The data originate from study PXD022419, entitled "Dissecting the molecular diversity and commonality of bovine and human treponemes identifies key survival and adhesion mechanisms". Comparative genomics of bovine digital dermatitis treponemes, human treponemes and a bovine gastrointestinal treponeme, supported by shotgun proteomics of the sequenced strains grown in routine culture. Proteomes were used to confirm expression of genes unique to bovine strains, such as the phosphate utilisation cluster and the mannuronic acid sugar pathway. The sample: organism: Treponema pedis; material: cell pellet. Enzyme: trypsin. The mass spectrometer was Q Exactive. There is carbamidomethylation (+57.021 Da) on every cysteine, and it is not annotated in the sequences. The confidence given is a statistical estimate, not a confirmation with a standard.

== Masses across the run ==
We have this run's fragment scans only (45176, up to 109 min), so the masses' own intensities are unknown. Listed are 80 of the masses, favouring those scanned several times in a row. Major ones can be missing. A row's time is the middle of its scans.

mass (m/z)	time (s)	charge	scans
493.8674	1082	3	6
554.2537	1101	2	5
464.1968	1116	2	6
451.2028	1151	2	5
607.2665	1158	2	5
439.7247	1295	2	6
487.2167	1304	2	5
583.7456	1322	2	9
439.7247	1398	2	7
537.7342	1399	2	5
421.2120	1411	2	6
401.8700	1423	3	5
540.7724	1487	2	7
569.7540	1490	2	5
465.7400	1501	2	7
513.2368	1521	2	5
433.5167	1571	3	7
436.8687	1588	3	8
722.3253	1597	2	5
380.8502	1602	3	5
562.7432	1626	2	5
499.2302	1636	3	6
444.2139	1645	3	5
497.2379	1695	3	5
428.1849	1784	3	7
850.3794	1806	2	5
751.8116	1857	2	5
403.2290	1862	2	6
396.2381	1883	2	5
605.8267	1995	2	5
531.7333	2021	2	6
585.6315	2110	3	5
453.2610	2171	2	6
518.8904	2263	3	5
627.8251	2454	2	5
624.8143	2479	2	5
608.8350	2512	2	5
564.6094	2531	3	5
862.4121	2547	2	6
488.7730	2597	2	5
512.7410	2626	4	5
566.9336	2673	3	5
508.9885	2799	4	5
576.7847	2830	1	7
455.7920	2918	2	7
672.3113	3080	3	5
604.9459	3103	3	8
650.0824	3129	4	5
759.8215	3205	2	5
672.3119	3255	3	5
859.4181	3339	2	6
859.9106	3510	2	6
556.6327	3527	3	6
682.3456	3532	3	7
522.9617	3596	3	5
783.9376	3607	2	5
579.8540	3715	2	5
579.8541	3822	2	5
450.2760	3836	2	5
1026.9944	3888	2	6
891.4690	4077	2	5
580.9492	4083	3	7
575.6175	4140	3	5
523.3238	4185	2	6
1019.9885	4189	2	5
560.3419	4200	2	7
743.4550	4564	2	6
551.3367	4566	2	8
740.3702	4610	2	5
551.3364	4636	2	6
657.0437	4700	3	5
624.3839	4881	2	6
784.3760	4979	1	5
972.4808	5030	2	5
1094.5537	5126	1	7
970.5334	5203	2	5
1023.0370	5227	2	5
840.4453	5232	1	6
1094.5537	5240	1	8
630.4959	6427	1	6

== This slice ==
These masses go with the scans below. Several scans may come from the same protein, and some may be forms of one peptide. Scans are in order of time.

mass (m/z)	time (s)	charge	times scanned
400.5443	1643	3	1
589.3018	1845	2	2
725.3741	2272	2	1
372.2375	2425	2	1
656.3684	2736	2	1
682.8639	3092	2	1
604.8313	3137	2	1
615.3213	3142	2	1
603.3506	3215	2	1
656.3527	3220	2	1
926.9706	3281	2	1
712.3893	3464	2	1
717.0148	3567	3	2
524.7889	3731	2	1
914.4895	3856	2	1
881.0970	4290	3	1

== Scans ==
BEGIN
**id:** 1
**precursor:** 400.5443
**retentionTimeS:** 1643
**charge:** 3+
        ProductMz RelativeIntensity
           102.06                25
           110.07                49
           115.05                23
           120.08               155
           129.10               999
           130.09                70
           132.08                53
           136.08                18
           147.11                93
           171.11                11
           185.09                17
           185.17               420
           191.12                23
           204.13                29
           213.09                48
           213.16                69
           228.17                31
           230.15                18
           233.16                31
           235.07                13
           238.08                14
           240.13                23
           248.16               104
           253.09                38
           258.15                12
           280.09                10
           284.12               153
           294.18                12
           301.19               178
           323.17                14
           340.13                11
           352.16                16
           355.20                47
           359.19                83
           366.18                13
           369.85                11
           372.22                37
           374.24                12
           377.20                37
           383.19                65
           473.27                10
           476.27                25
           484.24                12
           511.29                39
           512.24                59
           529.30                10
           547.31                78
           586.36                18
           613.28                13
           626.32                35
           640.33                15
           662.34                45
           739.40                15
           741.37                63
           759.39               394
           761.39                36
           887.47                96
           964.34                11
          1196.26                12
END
Suggested sequence: NQAFIDHVQK
Estimated confidence: 90%
Also possible: none found
From: Galactoside ABC transporter permease (TPE_2605, S5ZQZ4, Treponema pedis)
Peak labels: [(129.10, "y1-H2O"), (120.08, "immonium F"), (147.11, "y1"), (130.09, "y1-NH3"), (110.07, "immonium H"), (511.29, "y4"), (626.32, "y5"), (739.40, "y6"), (374.24, "y3"), (258.15, "y2-NH3")]
Looks chimeric with: VLVKPDAVETK, charge 3, m/z 400.24; its peaks: b2 213.16, y2 248.16, y3 377.20, y4 476.27, y6 662.34, y7 759.39, y8 887.47

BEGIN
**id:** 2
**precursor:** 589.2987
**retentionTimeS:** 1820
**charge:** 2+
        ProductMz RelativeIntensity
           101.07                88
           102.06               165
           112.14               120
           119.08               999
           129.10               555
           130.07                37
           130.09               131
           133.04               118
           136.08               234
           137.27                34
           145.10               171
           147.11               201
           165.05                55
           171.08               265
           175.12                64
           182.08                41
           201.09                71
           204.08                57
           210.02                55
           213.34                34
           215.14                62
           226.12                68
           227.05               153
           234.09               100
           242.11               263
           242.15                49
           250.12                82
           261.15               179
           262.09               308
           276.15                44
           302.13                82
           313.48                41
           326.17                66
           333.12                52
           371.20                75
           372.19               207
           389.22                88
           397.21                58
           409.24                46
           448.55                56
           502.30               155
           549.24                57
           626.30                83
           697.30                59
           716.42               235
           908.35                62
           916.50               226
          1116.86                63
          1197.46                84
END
Suggested sequence: TCAETLLQNK
Estimated confidence: 99%
Also possible: none found
From: M16 family peptidase (TPE_0403, S6A7Y6, Treponema pedis)
Peak labels: [(129.10, "y1-H2O"), (262.09, "b2"), (716.42, "y6"), (916.50, "y8"), (372.19, "y3-NH3"), (147.11, "y1"), (261.15, "y2"), (102.06, "immonium E"), (502.30, "y4"), (130.09, "y1-NH3"), (133.04, "immonium C(cam)"), (234.09, "a2"), (101.07, "immonium Q"), (389.22, "y3"), (302.13, "int. AET"), (371.20, "y3-H2O"), (333.12, "b3")]

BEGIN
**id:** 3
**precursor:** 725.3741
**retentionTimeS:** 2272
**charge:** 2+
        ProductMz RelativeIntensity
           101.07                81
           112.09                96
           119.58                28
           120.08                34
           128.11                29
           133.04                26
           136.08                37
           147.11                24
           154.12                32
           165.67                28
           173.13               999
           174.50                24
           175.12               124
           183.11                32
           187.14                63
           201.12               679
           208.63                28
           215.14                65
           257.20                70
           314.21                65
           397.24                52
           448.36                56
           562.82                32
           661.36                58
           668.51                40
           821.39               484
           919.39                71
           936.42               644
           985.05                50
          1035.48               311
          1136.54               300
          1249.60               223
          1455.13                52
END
Suggested sequence: TVLTVDCGTQSLR
Estimated confidence: 99%
Also possible: none found
From: a variant or close relative of Carbohydrate kinase (HMPREF9195_01990, A0AA87NNJ4, Treponema medium)
Peak labels: [(173.13, "a2"), (201.12, "b2"), (936.42, "y8"), (821.39, "y7"), (1136.54, "y10"), (175.12, "y1"), (112.09, "immonium R-NH3"), (101.07, "immonium Q"), (919.39, "y8-NH3"), (215.14, "int. LT"), (314.21, "b3"), (187.14, "int. LT-CO"), (661.36, "y6"), (397.24, "b4-H2O"), (183.11, "b2-H2O"), (133.04, "immonium C(cam)")]

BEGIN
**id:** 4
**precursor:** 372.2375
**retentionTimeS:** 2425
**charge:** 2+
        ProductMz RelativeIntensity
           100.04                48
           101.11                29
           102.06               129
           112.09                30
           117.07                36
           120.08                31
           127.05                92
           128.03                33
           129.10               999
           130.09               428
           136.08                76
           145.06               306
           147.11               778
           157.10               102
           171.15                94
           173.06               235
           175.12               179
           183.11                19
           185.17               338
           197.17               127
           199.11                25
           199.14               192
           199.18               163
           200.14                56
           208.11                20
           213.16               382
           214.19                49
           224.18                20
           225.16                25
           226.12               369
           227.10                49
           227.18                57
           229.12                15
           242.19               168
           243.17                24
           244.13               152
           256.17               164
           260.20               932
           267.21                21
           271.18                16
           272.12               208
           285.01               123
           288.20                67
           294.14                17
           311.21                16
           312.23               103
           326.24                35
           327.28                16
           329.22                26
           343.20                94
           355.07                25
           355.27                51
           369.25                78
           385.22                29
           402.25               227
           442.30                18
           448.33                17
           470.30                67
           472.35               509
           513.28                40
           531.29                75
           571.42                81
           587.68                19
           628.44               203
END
Suggested sequence: not identified

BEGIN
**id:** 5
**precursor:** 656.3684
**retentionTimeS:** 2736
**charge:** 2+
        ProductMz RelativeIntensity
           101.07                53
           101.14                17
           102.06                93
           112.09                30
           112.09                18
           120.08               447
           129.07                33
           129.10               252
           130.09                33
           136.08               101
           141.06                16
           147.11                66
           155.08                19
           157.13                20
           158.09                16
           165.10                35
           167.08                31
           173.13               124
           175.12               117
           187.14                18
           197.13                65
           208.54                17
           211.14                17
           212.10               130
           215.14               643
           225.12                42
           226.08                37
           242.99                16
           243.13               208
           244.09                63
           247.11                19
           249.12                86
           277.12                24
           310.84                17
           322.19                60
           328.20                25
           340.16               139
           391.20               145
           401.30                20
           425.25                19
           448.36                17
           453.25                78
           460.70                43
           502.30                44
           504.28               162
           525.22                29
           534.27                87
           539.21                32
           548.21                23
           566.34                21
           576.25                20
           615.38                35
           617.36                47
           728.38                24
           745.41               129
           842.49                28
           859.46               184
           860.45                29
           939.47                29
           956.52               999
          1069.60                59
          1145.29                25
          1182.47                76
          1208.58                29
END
Suggested sequence: EILPNQIISER
Estimated confidence: 99%
Also possible: none found
From: M16 family peptidase (TPE_0403, S6A7Y6, Treponema pedis)
Peak labels: [(956.52, "y8"), (215.14, "a2"), (243.13, "b2"), (859.46, "y7"), (504.28, "y4"), (391.20, "y3"), (340.16, "int. PNQ"), (212.10, "int. PN"), (745.41, "y6"), (175.12, "y1"), (102.06, "a1"), (453.25, "int. LPNQ"), (1069.60, "y9"), (101.07, "immonium Q"), (617.36, "y5"), (225.12, "b2-H2O"), (112.09, "immonium R-NH3"), (211.14, "int. LP"), (158.09, "y1-NH3")]

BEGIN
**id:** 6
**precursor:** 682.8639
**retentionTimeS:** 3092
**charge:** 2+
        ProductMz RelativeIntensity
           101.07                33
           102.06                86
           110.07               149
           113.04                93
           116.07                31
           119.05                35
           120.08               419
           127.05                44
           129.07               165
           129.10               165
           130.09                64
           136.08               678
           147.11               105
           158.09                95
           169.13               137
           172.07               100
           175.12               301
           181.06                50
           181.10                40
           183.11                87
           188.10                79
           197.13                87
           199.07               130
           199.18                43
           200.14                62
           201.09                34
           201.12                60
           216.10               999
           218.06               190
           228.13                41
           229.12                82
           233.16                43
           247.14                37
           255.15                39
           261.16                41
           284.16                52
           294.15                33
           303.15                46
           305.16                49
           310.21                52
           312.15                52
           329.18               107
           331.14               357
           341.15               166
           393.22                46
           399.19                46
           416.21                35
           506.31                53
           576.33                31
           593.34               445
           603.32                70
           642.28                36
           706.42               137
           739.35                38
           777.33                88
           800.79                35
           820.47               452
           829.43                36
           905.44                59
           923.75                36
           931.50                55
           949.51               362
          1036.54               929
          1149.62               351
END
Suggested sequence: TNLSENLSLAFR
Estimated confidence: 99%
Also possible: none found
From: Galactoside ABC transporter permease (TPE_2605, S5ZQZ4, Treponema pedis)
Peak labels: [(216.10, "b2"), (1036.54, "y9"), (820.47, "y7"), (593.34, "y5"), (120.08, "immonium F"), (949.51, "y8"), (1149.62, "y10"), (175.12, "y1"), (706.42, "y6"), (199.07, "b2-NH3"), (329.18, "b3"), (158.09, "y1-NH3"), (183.11, "int. LS-H2O"), (102.06, "immonium E"), (188.10, "a2"), (200.14, "int. NL-CO"), (201.12, "int. LS"), (931.50, "y8-H2O"), (506.31, "y4"), (312.15, "b3-NH3"), (305.16, "y2-NH3"), (399.19, "b4-NH3"), (393.22, "y3"), (228.13, "int. NL"), (642.28, "b6-NH3"), (416.21, "b4")]

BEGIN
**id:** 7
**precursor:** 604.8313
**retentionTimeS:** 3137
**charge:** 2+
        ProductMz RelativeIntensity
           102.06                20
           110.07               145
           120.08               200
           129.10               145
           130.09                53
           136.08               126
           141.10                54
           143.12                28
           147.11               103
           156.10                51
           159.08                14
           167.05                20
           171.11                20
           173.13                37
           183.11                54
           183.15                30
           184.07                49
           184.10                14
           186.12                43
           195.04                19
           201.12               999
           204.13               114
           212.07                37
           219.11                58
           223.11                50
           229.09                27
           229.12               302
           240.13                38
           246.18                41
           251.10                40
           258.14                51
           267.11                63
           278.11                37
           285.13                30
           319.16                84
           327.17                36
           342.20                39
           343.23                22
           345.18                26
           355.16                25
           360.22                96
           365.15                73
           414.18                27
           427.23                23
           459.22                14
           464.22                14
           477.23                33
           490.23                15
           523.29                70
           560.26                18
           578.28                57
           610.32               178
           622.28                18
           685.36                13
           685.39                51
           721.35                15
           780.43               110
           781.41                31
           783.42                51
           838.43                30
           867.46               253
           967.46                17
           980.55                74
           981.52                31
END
Suggested sequence: DILSGISYNVK
Estimated confidence: 99%
Also possible: none found
From: M16 family peptidase (TPE_0403, S6A7Y6, Treponema pedis)
Peak labels: [(201.12, "a2"), (229.12, "b2"), (867.46, "y8"), (610.32, "y5"), (129.10, "y1-H2O"), (136.08, "immonium Y"), (780.43, "y7"), (147.11, "y1"), (360.22, "y3"), (980.55, "y9"), (365.15, "int. SYN"), (523.29, "y4"), (130.09, "y1-NH3"), (258.14, "int. LSG"), (223.11, "int. SY-CO"), (246.18, "y2"), (251.10, "int. SY"), (342.20, "b3"), (240.13, "int. LSG-H2O"), (278.11, "int. YN"), (143.12, "int. GI-CO"), (345.18, "int. SGIS"), (171.11, "int. GI"), (464.22, "int. SYNV")]

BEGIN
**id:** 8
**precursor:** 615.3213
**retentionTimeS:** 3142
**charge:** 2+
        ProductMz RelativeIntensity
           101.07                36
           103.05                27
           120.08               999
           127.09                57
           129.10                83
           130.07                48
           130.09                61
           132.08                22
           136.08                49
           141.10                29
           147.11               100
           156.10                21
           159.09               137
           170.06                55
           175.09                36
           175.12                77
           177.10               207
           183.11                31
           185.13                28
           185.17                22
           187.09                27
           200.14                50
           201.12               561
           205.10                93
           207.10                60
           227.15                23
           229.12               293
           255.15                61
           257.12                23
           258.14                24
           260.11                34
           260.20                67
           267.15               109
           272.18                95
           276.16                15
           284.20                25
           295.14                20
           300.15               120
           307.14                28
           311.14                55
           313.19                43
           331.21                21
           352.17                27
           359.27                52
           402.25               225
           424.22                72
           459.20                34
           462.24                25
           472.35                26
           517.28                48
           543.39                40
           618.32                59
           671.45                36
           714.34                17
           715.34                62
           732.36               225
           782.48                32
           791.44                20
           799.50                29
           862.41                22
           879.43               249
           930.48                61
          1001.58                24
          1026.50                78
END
Suggested sequence: WLSNGPLWEK
Estimated confidence: 90%
Also possible: none found
From: M16 family peptidase (TPE_0403, S6A7Y6, Treponema pedis)
Peak labels: [(159.09, "immonium W"), (147.11, "y1"), (272.18, "a2"), (129.10, "y1-H2O"), (130.09, "y1-NH3"), (930.48, "y8"), (462.24, "y3"), (258.14, "y2-H2O"), (276.16, "y2")]
Looks chimeric with: GFFFNTDAGVR, charge 2, m/z 615.80; its peaks: y1 175.12, b2 205.10, y3 331.21, b3 352.17, y4 402.25, y5 517.28, y6 618.32, y7 732.36, y8 879.43, y9 1026.50

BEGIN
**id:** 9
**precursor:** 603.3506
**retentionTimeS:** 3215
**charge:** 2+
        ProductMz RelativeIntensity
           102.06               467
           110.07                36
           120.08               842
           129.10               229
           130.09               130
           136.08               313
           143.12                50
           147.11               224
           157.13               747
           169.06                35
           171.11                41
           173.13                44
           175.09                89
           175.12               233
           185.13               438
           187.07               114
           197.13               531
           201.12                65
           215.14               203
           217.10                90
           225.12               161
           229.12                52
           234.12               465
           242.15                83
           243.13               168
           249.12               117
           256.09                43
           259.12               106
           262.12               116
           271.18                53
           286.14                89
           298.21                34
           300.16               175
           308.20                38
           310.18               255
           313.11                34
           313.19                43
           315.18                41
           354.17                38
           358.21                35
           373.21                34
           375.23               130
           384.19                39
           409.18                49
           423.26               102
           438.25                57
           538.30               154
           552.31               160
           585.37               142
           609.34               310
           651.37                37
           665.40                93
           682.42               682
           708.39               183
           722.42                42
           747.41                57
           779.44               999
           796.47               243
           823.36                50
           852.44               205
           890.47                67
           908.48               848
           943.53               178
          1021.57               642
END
Suggested sequence: AIIEGLAYSLR
Estimated confidence: 99%
Also possible: none found
From: Carbohydrate kinase (HMPREF9195_01990, A0AA87NNJ4, Treponema medium)
Peak labels: [(779.44, "y7"), (908.48, "y8"), (157.13, "a2"), (1021.57, "y9"), (102.06, "immonium E"), (185.13, "b2"), (136.08, "immonium Y"), (609.34, "y5"), (175.12, "y1"), (215.14, "int. IE-CO"), (300.16, "int. IEG"), (243.13, "int. IE"), (225.12, "int. IE-H2O"), (538.30, "y4"), (375.23, "y3"), (187.07, "int. EG"), (242.15, "int. GLA"), (890.47, "y8-H2O"), (201.12, "int. SL"), (271.18, "y2-NH3"), (143.12, "int. GL-CO"), (173.13, "int. SL-CO"), (722.42, "y6"), (171.11, "int. GL"), (169.06, "int. EG-H2O"), (358.21, "y3-NH3"), (298.21, "b3")]

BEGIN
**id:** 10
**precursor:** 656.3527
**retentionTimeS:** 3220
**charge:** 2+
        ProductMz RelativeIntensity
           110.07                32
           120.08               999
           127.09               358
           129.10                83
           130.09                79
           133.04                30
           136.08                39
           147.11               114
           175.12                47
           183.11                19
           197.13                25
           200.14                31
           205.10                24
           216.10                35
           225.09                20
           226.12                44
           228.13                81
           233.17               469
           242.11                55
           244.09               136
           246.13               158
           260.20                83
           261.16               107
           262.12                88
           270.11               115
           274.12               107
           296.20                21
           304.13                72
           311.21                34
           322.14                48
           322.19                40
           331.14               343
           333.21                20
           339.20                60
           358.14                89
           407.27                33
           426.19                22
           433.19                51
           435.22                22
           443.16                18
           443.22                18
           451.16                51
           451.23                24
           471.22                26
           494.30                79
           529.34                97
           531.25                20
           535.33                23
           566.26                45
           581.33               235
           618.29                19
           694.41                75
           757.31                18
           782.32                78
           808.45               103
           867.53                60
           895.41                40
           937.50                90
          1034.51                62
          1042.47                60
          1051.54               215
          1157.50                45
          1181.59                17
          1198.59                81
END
Suggested sequence: IFNENISSFIK
Estimated confidence: 99%
Also possible: none found
From: Galactoside ABC transporter permease (TPE_2605, S5ZQZ4, Treponema pedis)
Peak labels: [(120.08, "immonium F"), (233.17, "a2"), (581.33, "y5"), (1051.54, "y9"), (244.09, "int. NE"), (147.11, "y1"), (261.16, "b2"), (937.50, "y8"), (358.14, "int. NEN"), (262.12, "int. FN"), (260.20, "y2"), (129.10, "y1-H2O"), (228.13, "int. NI"), (130.09, "y1-NH3"), (494.30, "y4"), (694.41, "y6"), (304.13, "int. SSF-H2O"), (322.14, "int. SSF"), (216.10, "int. NE-CO"), (407.27, "y3"), (200.14, "int. NI-CO"), (471.22, "int. NENI"), (435.22, "int. ISSF"), (618.29, "b5"), (1181.59, "y10-NH3")]

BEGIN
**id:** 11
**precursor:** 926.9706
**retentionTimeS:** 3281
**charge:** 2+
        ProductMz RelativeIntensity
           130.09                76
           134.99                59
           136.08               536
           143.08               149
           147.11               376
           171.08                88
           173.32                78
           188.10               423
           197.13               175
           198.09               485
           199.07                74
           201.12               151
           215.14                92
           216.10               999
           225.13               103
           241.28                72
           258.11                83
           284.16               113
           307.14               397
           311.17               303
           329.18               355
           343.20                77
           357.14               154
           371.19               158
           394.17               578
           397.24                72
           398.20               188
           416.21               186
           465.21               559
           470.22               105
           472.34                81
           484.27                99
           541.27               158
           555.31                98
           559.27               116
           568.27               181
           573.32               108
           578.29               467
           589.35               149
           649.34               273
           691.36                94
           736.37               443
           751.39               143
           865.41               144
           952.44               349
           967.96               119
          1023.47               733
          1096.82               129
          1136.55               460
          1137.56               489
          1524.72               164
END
Suggested sequence: NTLSSTILASESAIASCK
Estimated confidence: 99%
Also possible: none found
From: M16 family peptidase (TPE_0403, S6A7Y6, Treponema pedis)
Peak labels: [(216.10, "b2"), (1023.47, "y10"), (394.17, "y3"), (465.21, "y4"), (198.09, "b2-H2O"), (578.29, "y5"), (1136.55, "y11"), (736.37, "y7"), (188.10, "a2"), (307.14, "y2"), (147.11, "y1"), (329.18, "b3"), (952.44, "y9"), (311.17, "b3-H2O"), (649.34, "y6"), (398.20, "b4-H2O"), (416.21, "b4"), (197.13, "int. TL-H2O"), (201.12, "int. LS"), (865.41, "y8"), (215.14, "int. TL"), (343.20, "int. SAIA"), (130.09, "y1-NH3"), (199.07, "b2-NH3")]

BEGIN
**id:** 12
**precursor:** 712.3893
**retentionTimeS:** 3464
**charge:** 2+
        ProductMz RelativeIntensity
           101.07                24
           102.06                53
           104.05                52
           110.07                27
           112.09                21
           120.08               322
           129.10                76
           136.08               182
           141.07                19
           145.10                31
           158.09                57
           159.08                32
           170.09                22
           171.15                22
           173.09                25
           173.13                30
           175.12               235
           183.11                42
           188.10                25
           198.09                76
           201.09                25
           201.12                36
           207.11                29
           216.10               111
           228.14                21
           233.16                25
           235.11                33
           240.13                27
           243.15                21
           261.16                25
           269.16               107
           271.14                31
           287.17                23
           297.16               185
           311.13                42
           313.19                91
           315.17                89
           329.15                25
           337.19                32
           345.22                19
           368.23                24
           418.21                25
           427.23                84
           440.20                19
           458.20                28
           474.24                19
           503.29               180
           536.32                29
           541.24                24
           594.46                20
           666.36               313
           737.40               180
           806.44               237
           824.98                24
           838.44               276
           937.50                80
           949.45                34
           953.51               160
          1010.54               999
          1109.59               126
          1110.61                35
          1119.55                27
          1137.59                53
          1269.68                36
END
Suggested sequence: VGGTVGFGNVFTLR
Estimated confidence: 90%
Also possible: none found
From: DUF3575 domain-containing protein (TPE_0693, S6A845, Treponema pedis)
Peak labels: [(1010.54, "y9"), (120.08, "immonium F"), (806.44, "y7"), (175.12, "y1"), (297.16, "b4-H2O"), (953.51, "y8"), (1109.59, "y10"), (216.10, "int. GGT"), (315.17, "b4"), (198.09, "int. GGT-H2O"), (129.10, "a2"), (158.09, "y1-NH3"), (183.11, "int. TV-H2O"), (201.12, "int. TV"), (159.08, "int. GT"), (271.14, "int. GNV"), (173.13, "int. TV-CO"), (536.32, "y4"), (1119.55, "b12-NH3"), (418.21, "int. FGNV"), (287.17, "a4"), (112.09, "immonium R-NH3"), (141.07, "int. GT-H2O")]

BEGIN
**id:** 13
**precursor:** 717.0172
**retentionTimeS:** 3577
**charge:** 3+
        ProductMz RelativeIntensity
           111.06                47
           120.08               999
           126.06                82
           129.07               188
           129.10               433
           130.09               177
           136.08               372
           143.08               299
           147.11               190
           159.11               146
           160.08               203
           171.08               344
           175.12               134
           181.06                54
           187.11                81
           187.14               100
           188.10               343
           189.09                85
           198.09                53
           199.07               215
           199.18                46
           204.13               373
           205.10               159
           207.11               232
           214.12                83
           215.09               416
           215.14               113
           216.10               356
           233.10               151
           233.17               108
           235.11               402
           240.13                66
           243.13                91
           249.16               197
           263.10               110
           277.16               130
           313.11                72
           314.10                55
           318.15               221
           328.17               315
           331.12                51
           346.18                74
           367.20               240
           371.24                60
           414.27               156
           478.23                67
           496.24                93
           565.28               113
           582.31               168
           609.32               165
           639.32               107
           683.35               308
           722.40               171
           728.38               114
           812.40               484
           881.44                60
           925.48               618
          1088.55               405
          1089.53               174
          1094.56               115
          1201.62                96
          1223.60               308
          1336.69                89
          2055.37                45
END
Suggested sequence: NTDFTSFIEDEKIIEYGK
Estimated confidence: 99%
Also possible: none found
From: Galactoside ABC transporter permease (TPE_2605, S5ZQZ4, Treponema pedis)
Peak labels: [(120.08, "immonium F"), (129.10, "y1-H2O"), (204.13, "y2"), (136.08, "immonium Y"), (216.10, "b2"), (188.10, "a2"), (1223.60, "y10"), (367.20, "y3"), (199.07, "b2-NH3"), (147.11, "y1"), (130.09, "y1-NH3"), (722.40, "y6"), (609.32, "y5"), (1094.56, "y9"), (496.24, "y4"), (1336.69, "y11"), (187.11, "y2-NH3"), (313.11, "b3-H2O"), (478.23, "y4-H2O"), (314.10, "b3-NH3"), (198.09, "b2-H2O"), (331.12, "b3")]

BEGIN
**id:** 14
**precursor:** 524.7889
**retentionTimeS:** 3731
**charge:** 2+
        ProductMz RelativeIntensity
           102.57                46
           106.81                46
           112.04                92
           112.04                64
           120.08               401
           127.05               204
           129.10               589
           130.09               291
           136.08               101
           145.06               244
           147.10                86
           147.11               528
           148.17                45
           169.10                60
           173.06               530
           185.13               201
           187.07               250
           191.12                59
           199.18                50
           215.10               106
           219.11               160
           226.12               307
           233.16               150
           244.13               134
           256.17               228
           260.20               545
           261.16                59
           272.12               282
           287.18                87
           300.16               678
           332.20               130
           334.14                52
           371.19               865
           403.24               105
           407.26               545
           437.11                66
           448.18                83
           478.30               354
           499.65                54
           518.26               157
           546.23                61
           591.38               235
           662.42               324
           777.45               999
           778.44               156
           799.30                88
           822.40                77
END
Suggested sequence: DGVDALAFLK
Estimated confidence: 99%
Also possible: none found
From: Galactoside ABC transporter permease (TPE_2605, S5ZQZ4, Treponema pedis)
Peak labels: [(777.45, "y7"), (371.19, "int. DALA"), (300.16, "int. DAL"), (129.10, "y1-H2O"), (407.26, "y3"), (260.20, "y2"), (173.06, "b2"), (147.11, "y1"), (120.08, "immonium F"), (478.30, "y4"), (662.42, "y6"), (130.09, "y1-NH3"), (272.12, "b3"), (187.07, "int. DA"), (145.06, "a2"), (591.38, "y5"), (256.17, "int. ALA"), (185.13, "int. AL"), (219.11, "int. AF"), (233.16, "int. FL-CO"), (244.13, "a3"), (332.20, "int. LAF"), (215.10, "int. VD"), (403.24, "int. ALAF"), (191.12, "int. AF-CO"), (261.16, "int. FL")]

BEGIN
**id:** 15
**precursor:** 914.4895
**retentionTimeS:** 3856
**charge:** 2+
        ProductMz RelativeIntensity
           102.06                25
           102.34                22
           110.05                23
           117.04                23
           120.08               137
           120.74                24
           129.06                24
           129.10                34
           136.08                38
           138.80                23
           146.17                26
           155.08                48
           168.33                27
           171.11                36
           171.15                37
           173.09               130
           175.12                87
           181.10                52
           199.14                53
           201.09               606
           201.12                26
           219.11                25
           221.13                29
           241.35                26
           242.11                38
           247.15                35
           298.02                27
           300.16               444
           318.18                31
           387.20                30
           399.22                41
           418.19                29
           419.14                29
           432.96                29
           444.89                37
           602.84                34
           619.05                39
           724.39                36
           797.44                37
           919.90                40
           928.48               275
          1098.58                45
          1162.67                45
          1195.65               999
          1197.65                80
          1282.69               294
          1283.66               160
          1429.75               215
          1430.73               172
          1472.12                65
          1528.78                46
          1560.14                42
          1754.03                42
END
Suggested sequence: AEVVFSPGIGFSVYTVR
Estimated confidence: 99%
Also possible: none found
From: DUF3575 domain-containing protein (TPE_0693, S6A845, Treponema pedis)
Peak labels: [(1195.65, "y11"), (201.09, "b2"), (300.16, "b3"), (1282.69, "y12"), (928.48, "y8"), (1429.75, "y13"), (120.08, "immonium F"), (173.09, "a2"), (175.12, "y1"), (199.14, "int. VV"), (155.08, "int. PG"), (1098.58, "y10"), (399.22, "b4"), (136.08, "immonium Y"), (242.11, "int. SPG"), (171.15, "int. VV-CO"), (724.39, "y6"), (171.11, "int. GI"), (247.15, "int. VF"), (318.18, "int. IGF"), (201.12, "int. TV"), (102.06, "immonium E")]

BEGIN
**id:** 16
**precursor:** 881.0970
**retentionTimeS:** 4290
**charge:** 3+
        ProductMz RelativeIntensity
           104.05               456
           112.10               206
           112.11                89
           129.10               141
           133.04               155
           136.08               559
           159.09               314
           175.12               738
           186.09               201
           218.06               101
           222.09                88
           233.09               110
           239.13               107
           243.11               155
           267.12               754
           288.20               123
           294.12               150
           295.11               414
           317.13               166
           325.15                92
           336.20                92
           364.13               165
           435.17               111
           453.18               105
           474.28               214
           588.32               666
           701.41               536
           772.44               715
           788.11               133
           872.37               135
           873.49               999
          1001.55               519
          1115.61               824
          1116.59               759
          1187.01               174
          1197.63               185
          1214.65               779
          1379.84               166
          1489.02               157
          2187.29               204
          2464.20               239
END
Suggested sequence: MYSALEVANMCGVVNQTAINWIR with an M+1 precursor
Estimated confidence: 90%
Also possible: none found
From: DNA-binding response regulator (TPE_0270, S6A2K7, Treponema pedis)
Peak labels: [(873.49, "y7"), (1115.61, "y9"), (1214.65, "y10"), (267.12, "a2"), (175.12, "y1"), (772.44, "y6"), (588.32, "y4"), (136.08, "immonium Y"), (701.41, "y5"), (1001.55, "y8"), (104.05, "immonium M"), (295.11, "b2"), (159.09, "immonium W"), (474.28, "y3"), (186.09, "int. AN"), (1197.63, "y10-NH3"), (317.13, "int. ANM"), (364.13, "b3-H2O"), (133.04, "immonium C(cam)"), (243.11, "int. NQ"), (288.20, "y2"), (435.17, "b4-H2O"), (453.18, "b4"), (218.06, "int. CG")]

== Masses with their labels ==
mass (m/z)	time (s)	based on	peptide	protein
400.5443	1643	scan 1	NQAFIDHVQK	Galactoside ABC transporter permease (S5ZQZ4)
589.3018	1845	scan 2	TCAETLLQNK	M16 family peptidase (S6A7Y6)
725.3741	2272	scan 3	TVLTVDCGTQSLR	a variant or close relative of Carbohydrate kinase (A0AA87NNJ4)
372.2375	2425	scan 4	unknown	-
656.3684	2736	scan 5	EILPNQIISER	M16 family peptidase (S6A7Y6)
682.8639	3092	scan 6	TNLSENLSLAFR	Galactoside ABC transporter permease (S5ZQZ4)
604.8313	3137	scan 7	DILSGISYNVK	M16 family peptidase (S6A7Y6)
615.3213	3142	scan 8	WLSNGPLWEK	M16 family peptidase (S6A7Y6)
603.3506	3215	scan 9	AIIEGLAYSLR	Carbohydrate kinase (A0AA87NNJ4)
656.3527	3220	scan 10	IFNENISSFIK	Galactoside ABC transporter permease (S5ZQZ4)
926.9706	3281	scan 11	NTLSSTILASESAIASCK	M16 family peptidase (S6A7Y6)
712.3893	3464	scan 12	VGGTVGFGNVFTLR	DUF3575 domain-containing protein (S6A845)
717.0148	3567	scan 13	NTDFTSFIEDEKIIEYGK	Galactoside ABC transporter permease (S5ZQZ4)
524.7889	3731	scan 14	DGVDALAFLK	Galactoside ABC transporter permease (S5ZQZ4)
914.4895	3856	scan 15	AEVVFSPGIGFSVYTVR	DUF3575 domain-containing protein (S6A845)
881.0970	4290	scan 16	MYSALEVANMCGVVNQTAINWIR with an M+1 precursor	DNA-binding response regulator (S6A2K7)

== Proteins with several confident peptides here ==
- Scans 1, 6, 10, 13 and 14: 5 peptides of Galactoside ABC transporter permease (TPE_2605, S5ZQZ4, Treponema pedis). These scans cover residues 11-28, 36-45, 101-111, 192-201 and 210-221 of its 570 residues.
- Scans 2, 5, 7, 8 and 11: 5 peptides of M16 family peptidase (TPE_0403, S6A7Y6, Treponema pedis). These scans cover residues 843-852, 934-944, 961-988 and 992-1002 of its 1003 residues.
- Scans 3 and 9: 2 peptides of Carbohydrate kinase (HMPREF9195_01990, A0AA87NNJ4, Treponema medium) or of its close relatives.
- Scans 12 and 15: 2 peptides of DUF3575 domain-containing protein (TPE_0693, S6A845, Treponema pedis). These scans cover residues 21-37 and 204-217 of its 224 residues.